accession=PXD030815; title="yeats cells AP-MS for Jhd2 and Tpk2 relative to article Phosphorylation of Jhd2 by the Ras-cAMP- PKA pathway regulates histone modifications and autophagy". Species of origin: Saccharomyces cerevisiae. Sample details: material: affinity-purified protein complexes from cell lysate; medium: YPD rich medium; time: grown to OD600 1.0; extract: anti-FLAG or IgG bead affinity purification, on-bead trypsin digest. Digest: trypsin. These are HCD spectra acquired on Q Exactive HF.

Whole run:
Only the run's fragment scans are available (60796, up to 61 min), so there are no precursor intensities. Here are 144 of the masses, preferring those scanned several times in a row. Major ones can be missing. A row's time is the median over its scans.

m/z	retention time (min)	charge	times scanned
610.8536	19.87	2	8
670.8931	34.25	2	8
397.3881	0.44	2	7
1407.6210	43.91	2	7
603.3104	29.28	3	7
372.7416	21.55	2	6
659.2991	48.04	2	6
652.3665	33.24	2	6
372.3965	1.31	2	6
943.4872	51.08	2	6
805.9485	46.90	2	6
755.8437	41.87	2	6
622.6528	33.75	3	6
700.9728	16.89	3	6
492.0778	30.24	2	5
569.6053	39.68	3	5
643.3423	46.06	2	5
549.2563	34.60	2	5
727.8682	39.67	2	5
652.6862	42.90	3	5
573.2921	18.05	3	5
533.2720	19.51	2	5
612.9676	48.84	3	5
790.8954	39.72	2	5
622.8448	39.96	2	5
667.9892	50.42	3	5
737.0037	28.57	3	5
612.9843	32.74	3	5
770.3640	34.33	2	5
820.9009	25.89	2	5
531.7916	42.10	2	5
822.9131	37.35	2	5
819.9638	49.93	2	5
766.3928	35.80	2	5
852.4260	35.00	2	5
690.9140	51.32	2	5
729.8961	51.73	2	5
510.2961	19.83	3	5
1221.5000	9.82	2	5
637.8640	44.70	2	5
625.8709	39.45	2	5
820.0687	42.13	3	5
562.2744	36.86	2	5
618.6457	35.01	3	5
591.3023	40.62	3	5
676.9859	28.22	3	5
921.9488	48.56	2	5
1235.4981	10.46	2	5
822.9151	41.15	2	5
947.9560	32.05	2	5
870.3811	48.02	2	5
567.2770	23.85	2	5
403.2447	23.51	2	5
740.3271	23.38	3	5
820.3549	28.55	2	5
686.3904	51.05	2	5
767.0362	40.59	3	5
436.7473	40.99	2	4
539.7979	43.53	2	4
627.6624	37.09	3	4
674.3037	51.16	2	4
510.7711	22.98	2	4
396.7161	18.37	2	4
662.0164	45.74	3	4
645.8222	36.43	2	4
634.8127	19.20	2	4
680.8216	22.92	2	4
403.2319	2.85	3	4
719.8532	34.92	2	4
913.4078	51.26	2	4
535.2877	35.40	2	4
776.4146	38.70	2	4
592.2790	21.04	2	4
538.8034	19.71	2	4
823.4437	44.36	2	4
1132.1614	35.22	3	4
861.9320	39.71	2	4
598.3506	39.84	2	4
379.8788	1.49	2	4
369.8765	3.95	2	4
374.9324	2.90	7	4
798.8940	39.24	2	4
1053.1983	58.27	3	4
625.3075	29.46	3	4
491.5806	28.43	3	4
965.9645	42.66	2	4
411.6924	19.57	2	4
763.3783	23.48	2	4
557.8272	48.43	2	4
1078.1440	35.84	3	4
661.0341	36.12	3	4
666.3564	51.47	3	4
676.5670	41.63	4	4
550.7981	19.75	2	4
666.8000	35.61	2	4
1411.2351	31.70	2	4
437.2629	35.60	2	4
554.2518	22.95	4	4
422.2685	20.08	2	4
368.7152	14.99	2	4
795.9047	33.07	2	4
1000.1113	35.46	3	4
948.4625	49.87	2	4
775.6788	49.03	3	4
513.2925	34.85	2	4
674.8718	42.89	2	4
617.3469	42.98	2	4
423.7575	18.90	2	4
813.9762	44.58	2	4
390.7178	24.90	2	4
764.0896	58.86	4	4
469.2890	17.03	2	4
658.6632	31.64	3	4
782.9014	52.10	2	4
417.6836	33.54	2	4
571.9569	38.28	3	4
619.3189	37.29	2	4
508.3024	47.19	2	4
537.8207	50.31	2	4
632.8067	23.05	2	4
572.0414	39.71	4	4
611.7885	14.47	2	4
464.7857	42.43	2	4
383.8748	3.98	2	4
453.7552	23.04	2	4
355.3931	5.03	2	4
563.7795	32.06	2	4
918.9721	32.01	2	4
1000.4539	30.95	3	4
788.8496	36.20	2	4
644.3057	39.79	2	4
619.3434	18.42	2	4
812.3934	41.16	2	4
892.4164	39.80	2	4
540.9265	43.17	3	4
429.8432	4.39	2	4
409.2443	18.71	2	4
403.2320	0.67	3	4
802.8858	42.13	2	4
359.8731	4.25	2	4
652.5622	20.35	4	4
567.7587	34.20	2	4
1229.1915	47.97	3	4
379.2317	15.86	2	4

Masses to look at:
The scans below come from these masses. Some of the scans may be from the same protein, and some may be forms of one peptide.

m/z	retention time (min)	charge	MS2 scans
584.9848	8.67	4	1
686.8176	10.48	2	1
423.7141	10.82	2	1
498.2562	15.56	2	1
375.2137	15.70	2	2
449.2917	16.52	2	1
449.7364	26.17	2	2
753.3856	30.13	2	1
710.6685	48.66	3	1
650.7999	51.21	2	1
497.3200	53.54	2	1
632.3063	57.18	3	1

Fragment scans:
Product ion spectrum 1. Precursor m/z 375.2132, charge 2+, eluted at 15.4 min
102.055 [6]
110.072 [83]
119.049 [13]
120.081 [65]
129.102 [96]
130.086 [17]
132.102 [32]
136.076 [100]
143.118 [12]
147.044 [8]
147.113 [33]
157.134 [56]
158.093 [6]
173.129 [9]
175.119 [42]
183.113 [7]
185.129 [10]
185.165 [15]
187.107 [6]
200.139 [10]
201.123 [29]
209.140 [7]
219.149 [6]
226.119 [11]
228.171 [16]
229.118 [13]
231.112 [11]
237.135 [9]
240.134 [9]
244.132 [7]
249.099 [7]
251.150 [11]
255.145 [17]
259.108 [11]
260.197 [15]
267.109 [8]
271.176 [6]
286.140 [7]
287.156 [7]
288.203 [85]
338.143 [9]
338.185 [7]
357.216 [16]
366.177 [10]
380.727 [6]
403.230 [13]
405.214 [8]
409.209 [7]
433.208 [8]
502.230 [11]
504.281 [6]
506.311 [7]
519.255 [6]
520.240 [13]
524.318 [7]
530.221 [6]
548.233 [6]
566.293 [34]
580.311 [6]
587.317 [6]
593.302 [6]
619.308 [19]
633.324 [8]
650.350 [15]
Candidates, best first: no peptide assigned

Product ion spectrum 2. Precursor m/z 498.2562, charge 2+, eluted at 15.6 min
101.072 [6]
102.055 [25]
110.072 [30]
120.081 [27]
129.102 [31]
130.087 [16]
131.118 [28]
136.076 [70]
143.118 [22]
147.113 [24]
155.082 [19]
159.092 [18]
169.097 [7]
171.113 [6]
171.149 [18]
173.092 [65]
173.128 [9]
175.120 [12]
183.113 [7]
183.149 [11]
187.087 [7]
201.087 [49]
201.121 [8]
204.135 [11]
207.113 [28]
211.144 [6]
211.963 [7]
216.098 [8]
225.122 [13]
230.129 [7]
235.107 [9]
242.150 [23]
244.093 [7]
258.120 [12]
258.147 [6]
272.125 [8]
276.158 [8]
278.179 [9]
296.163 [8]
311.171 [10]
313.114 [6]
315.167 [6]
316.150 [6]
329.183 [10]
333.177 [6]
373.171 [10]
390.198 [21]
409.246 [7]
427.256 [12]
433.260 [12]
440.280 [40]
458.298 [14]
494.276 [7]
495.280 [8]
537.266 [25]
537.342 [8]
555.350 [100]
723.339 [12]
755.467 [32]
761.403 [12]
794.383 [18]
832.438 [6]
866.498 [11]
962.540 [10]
Candidates, best first: {"YASDILEGK": "very high, 99%"}
From: Nicotinamide mononucleotide adenylyltransferase (POF1, P25576)
What each peak is:
- E immonium, 102.055
- y1-H2O, 129.102
- y1-NH3, 130.087
- Y immonium, 136.076
- y1, 147.113
- y2, 204.135
- a2, 207.113
- b2, 235.107
- y3-H2O, 315.167
- y3-NH3, 316.150
- y3, 333.177
- y7, 761.403
- y8, 832.438

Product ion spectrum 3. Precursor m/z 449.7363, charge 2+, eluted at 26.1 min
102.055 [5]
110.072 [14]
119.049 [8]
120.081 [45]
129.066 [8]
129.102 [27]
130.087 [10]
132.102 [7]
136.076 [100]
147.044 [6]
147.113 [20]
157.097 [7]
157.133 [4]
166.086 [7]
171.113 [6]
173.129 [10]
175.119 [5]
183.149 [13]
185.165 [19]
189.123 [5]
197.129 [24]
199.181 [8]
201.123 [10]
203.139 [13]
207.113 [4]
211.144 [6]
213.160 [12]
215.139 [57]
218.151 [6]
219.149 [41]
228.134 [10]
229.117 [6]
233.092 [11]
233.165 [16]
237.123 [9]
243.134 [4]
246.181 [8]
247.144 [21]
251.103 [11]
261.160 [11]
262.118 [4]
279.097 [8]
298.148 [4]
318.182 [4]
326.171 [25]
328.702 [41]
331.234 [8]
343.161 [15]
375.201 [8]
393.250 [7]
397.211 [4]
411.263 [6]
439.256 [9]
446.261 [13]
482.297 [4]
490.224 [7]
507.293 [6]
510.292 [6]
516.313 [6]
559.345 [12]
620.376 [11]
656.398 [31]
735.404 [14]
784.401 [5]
Candidates, best first: {"YDLNFVK": "very high, 99%"}
From: Succinate--CoA ligase [ADP-forming] subunit beta, mitochondrial (LSC2, P53312)
What each peak is:
- F immonium, 120.081
- y1-H2O, 129.102
- y1-NH3, 130.087
- Y immonium, 136.076
- y1, 147.113
- y2, 246.181
- a2, 251.103
- b2, 279.097
- int(DLN), 343.161
- int(LNF), 375.201
- y3, 393.250
- y4, 507.293
- y5, 620.376
- y6, 735.404

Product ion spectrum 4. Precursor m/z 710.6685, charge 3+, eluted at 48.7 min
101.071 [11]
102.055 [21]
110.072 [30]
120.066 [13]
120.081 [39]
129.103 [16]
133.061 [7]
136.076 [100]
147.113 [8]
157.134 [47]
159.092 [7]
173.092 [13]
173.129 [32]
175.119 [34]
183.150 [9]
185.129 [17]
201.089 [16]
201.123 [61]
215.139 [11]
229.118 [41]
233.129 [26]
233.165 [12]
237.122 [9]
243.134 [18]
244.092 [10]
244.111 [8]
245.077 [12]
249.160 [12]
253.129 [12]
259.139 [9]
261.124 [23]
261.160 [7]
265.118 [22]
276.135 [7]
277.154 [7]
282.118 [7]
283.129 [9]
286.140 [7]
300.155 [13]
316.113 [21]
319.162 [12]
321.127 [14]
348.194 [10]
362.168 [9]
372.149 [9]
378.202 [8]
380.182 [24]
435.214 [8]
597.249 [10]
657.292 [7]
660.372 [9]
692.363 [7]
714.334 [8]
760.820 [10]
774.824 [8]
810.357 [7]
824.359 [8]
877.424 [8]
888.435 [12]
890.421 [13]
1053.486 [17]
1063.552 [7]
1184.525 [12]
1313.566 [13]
Candidates, best first: {"ALDQQFIEMYDDDEIKR via the M+1 peak": "very high, 99%"}
From: Inositol diphosphatase SIW14 (SIW14, P53965)
What each peak is:
- Q immonium, 101.071
- E immonium, 102.055
- F immonium, 120.081
- Y immonium, 136.076
- a2, 157.134
- y1, 175.119
- b2, 185.129
- b3, 300.155
- int(DQQ), 372.149
- y10++, 657.292
- y5, 660.372
- y7, 890.421
- y8, 1053.486
- y9, 1184.525
- y10, 1313.566

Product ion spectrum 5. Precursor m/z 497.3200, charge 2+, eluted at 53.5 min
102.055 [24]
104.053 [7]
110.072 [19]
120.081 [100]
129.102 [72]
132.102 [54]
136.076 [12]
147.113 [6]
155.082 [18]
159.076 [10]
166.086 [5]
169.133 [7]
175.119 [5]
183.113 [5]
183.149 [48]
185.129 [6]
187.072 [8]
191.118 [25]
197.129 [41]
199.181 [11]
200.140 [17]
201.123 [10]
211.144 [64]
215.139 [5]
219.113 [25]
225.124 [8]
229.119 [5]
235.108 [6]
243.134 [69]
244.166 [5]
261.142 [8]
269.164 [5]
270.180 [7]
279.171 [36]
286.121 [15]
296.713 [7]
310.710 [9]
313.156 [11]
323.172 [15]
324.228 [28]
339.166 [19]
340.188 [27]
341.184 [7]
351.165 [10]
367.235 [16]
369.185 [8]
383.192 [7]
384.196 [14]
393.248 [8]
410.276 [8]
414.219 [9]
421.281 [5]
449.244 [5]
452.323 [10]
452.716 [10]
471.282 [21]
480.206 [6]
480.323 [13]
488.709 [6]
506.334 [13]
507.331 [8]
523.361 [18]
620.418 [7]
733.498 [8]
Candidates, best first: {"AKPLIPIEL": "very high, 98%"}
From: Protein ECM25 (ECM25, P32525)
What each peak is:
- E immonium, 102.055
- y1, 132.102
- b2-NH3, 183.113
- b4-NH3++, 197.129
- b2, 200.140
- y2-H2O, 243.134
- y2, 261.142
- b6++, 310.710
- int(PLI), 324.228
- int(PIE), 340.188
- b4-NH3, 393.248
- b4, 410.276
- int(PLIP), 421.281
- int(KPLI), 452.323
- y4, 471.282
- b5-NH3, 506.334
- b5, 523.361
- b6, 620.418
- b7, 733.498

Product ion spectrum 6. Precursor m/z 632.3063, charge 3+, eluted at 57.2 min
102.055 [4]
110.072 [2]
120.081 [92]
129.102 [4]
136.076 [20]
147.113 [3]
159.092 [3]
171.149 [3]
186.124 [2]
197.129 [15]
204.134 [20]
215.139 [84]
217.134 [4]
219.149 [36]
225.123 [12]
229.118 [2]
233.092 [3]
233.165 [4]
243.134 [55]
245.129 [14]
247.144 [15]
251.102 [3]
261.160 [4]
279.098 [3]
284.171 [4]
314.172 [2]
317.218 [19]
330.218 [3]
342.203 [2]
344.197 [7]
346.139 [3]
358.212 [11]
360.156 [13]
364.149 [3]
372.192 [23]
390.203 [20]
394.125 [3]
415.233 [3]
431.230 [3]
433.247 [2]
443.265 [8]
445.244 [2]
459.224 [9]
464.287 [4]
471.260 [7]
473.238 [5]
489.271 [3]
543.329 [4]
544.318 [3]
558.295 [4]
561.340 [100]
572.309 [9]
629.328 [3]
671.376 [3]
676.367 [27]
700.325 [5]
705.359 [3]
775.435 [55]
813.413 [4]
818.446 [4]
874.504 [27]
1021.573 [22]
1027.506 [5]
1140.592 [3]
Candidates, best first: {"YDDFTLIDVLDETAHK": "very high, 99%"}
From: Cytosolic iron-sulfur protein assembly protein 1 (CIA1, Q05583)
What each peak is:
- E immonium, 102.055
- H immonium, 110.072
- F immonium, 120.081
- y1-H2O, 129.102
- Y immonium, 136.076
- y1, 147.113
- a2, 251.102
- b2, 279.098
- y2, 284.171
- b3, 394.125
- y6, 700.325
- y7, 813.413
- y9, 1027.506
- y10, 1140.592
Looks chimeric with: ELFVVDPFIGK [z=2] - y2 204.134, b2 243.134, y3 317.218, b3 390.203, y4 464.287, b4 489.271, y5 561.340, y6 676.367, y7 775.435, y8 874.504, y9 1021.573

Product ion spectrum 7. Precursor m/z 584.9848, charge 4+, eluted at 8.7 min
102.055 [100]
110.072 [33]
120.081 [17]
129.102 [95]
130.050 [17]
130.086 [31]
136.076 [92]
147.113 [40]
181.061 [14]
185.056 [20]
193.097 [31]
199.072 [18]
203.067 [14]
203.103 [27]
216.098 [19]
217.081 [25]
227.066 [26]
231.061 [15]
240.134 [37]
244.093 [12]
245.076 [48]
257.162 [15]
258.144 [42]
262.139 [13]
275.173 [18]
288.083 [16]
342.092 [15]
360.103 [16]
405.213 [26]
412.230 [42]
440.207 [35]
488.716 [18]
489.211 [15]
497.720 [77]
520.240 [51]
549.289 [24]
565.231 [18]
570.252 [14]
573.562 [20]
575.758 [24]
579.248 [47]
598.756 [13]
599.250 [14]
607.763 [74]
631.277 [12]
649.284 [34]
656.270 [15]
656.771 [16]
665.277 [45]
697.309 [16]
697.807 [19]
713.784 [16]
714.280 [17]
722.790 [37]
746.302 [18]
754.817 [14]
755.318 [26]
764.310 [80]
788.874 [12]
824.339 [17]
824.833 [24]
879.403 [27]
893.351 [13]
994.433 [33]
Candidates, best first: {"KEFDEDEDDGYDSNEHHQK": "very high, 99%"}
From: Inositol diphosphatase SIW14 (SIW14, P53965)
What each peak is:
- E immonium, 102.055
- H immonium, 110.072
- F immonium, 120.081
- y1-H2O, 129.102
- y1-NH3, 130.086
- Y immonium, 136.076
- y1, 147.113
- int(DS-H2O), 185.056
- int(DS), 203.067
- int(NE-CO), 216.098
- int(DE-CO), 217.081
- int(DE-H2O), 227.066
- int(DD), 231.061
- b2-H2O, 240.134
- int(NE), 244.093
- int(DE), 245.076
- y2-H2O, 257.162
- b2, 258.144
- y2, 275.173
- int(DDG), 288.083
- int(DED-H2O), 342.092
- int(DED), 360.103
- b3, 405.213
- y3, 412.230
- y7++, 440.207
- y8-H2O++, 488.716
- y8-NH3++, 489.211
- y8++, 497.720
- b4, 520.240
- y4, 549.289
- y9-H2O++, 570.252
- y9++, 579.248
- y10-H2O++, 598.756
- y10-NH3++, 599.250
- y10++, 607.763
- b5-H2O, 631.277
- b5, 649.284
- y11-H2O++, 656.270
- y11-H2O++ iso1, 656.771
- y11++, 665.277
- y12-H2O++, 713.784
- y12-NH3++, 714.280
- y12++, 722.790
- b6-H2O, 746.302
- b6, 764.310
- y7, 879.403
- b7, 893.351
- y8, 994.433

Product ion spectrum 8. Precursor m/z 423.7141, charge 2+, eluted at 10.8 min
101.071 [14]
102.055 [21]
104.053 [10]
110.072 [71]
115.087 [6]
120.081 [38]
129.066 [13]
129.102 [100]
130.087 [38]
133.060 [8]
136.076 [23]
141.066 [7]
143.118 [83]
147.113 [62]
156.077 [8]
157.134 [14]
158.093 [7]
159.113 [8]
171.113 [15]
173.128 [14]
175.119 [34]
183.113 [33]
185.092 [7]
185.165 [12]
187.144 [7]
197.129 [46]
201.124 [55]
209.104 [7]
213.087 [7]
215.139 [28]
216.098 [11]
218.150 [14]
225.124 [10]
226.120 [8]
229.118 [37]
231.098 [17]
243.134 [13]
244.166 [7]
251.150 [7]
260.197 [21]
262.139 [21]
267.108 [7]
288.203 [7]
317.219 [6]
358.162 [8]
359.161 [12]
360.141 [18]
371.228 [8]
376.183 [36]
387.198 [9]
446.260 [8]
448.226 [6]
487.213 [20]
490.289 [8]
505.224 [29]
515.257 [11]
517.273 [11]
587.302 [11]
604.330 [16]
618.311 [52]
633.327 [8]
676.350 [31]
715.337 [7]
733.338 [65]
Candidates, best first: {"LDIENDK": "very high, 99%"}
From: U3 small nucleolar RNA-associated protein 12 (DIP2, Q12220) (or a close relative)
What each peak is:
- E immonium, 102.055
- y1-H2O, 129.102
- y1-NH3, 130.087
- y1, 147.113
- a2, 201.124
- b2, 229.118
- y2, 262.139
- y6-H2O++, 358.162
- y3-NH3, 359.161
- y3, 376.183
- y4-H2O, 487.213
- y4, 505.224
- y5, 618.311
- y6, 733.338

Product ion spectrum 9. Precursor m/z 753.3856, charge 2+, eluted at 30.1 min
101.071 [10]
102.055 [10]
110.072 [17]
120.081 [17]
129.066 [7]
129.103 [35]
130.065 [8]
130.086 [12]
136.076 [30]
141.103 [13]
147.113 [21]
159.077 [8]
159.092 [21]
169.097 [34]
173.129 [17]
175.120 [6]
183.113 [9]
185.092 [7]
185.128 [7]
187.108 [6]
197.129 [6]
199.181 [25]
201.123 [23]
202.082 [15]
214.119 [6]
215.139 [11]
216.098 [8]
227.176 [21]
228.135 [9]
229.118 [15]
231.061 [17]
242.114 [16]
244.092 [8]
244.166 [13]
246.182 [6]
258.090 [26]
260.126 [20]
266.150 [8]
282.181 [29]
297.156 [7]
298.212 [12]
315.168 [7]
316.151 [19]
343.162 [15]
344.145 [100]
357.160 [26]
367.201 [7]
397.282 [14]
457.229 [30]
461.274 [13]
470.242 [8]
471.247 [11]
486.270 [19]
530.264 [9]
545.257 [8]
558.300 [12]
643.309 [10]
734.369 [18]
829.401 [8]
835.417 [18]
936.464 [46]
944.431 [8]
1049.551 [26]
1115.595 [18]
Candidates, best first: {"DDLLITTGTDSQVK": "very high, 99%"}
From: U3 small nucleolar RNA-associated protein 12 (DIP2, Q12220)
What each peak is:
- Q immonium, 101.071
- y1-H2O, 129.103
- y1-NH3, 130.086
- y1, 147.113
- b2, 231.061
- int(TTG-H2O), 242.114
- y2, 246.182
- int(TTG), 260.126
- int(SQV-H2O), 297.156
- int(SQV), 315.168
- a3, 316.151
- b3, 344.145
- b4, 457.229
- y4, 461.274
- y7, 734.369
- y8, 835.417
- y9, 936.464
- y10, 1049.551

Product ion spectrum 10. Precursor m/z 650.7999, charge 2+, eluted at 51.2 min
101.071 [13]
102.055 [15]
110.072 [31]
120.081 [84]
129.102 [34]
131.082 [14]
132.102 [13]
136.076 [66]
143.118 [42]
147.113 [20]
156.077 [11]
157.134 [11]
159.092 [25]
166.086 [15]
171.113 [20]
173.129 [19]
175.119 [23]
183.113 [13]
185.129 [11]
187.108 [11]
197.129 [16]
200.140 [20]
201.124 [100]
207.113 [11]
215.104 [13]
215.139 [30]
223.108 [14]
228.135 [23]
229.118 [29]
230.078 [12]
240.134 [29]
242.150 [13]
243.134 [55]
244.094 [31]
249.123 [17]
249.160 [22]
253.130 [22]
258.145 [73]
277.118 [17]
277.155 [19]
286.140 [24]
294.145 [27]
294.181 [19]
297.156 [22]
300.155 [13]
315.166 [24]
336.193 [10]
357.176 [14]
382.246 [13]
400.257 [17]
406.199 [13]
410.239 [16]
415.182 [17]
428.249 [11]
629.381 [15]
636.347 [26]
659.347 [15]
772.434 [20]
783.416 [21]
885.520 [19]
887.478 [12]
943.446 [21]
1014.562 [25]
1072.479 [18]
Candidates, best first: {"DIEC[Carbamidomethyl]FSFINR": "moderate, 80%"}
From: RuvB-like protein 2 (RVB2, Q12464), if the peptide is right
What each peak is:
- E immonium, 102.055
- F immonium, 120.081
- y1, 175.119
- a2, 201.124
- b2, 229.118
- y5, 636.347
- y6, 783.416
- y7, 943.446

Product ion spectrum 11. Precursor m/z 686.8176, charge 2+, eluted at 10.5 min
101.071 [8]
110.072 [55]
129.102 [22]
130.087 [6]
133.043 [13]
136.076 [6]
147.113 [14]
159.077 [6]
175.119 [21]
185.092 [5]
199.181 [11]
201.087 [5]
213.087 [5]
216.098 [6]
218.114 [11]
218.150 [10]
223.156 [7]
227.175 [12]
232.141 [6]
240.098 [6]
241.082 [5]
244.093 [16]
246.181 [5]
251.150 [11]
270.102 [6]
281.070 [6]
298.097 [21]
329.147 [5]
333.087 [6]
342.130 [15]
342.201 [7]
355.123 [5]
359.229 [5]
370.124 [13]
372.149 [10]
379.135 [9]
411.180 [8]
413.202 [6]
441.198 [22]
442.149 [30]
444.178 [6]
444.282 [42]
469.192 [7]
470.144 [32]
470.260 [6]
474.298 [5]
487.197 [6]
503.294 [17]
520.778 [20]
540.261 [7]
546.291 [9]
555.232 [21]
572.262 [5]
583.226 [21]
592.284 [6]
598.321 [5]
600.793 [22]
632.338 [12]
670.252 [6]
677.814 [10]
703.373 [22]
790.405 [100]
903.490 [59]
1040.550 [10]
Candidates, best first: {"GDC[Carbamidomethyl]HLSAESQLR": "very high, 99%"}
From: Nicotinamide mononucleotide adenylyltransferase (POF1, P25576)
What each peak is:
- Q immonium, 101.071
- H immonium, 110.072
- C(cam) immonium, 133.043
- int(SA), 159.077
- y1, 175.119
- int(AE), 201.087
- int(SQ), 216.098
- int(HL-CO), 223.156
- int(HL), 251.150
- int(C[Carbamidomethyl]H-CO), 270.102
- int(C[Carbamidomethyl]H), 298.097
- b3, 333.087
- int(C[Carbamidomethyl]HL), 411.180
- a4, 442.149
- b4, 470.144
- y4, 503.294
- y9++, 520.778
- a5, 555.232
- b5, 583.226
- y10-NH3++, 592.284
- y10++, 600.793
- y5, 632.338
- prec-H2O++, 677.814
- y6, 703.373
- y7, 790.405
- y8, 903.490
- y9, 1040.550

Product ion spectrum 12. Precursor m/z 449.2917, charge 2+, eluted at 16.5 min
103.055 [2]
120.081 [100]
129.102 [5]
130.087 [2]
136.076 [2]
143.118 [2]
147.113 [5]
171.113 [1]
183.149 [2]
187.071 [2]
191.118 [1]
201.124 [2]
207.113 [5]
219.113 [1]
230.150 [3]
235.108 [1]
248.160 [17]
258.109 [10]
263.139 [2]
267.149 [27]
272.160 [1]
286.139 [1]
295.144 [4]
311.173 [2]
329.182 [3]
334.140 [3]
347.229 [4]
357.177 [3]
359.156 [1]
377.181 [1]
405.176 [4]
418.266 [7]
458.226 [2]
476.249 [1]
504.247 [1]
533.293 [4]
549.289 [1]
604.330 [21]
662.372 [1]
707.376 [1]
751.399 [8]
Candidates, best first: {"PIQLVVTK": "low, 50%"}
From: ATP-dependent molecular chaperone HSP82 (HSP82, P02829), if the peptide is right
What each peak is:
- y1-H2O, 129.102
- y1-NH3, 130.087
- y1, 147.113
- a2, 183.149
- y2-H2O, 230.150
- y2, 248.160
- y3, 347.229

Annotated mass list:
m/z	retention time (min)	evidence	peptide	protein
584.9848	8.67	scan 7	KEFDEDEDDGYDSNEHHQK	SIW14
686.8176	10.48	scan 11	GDC[Carbamidomethyl]HLSAESQLR	POF1
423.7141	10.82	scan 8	LDIENDK	DIP2 (or a close relative)
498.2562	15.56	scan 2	YASDILEGK	POF1
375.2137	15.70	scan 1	unlabelled	-
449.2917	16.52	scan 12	PIQLVVTK (uncertain)	HSP82, if the peptide is right
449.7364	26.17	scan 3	YDLNFVK	LSC2
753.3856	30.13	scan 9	DDLLITTGTDSQVK	DIP2
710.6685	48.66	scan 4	ALDQQFIEMYDDDEIKR via the M+1 peak	SIW14
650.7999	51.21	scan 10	DIEC[Carbamidomethyl]FSFINR (uncertain)	RVB2, if the peptide is right
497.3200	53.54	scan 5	AKPLIPIEL	ECM25
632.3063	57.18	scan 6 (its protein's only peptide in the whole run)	YDDFTLIDVLDETAHK	CIA1 (rests on one peptide)

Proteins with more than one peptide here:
- Scans 2 and 11: 2 peptides of Nicotinamide mononucleotide adenylyltransferase (POF1, P25576). These scans cover residues 175-195 of its 258 residues.
- Scans 4 and 7: 2 peptides of Inositol diphosphatase SIW14 (SIW14, P53965). These scans cover residues 82-100 and 253-269 of its 281 residues.
- Scans 8 and 9: 2 peptides of U3 small nucleolar RNA-associated protein 12 (DIP2, Q12220). These scans cover residues 214-227 and 231-237 of its 943 residues. 1 of the peptides could also come from a close relative.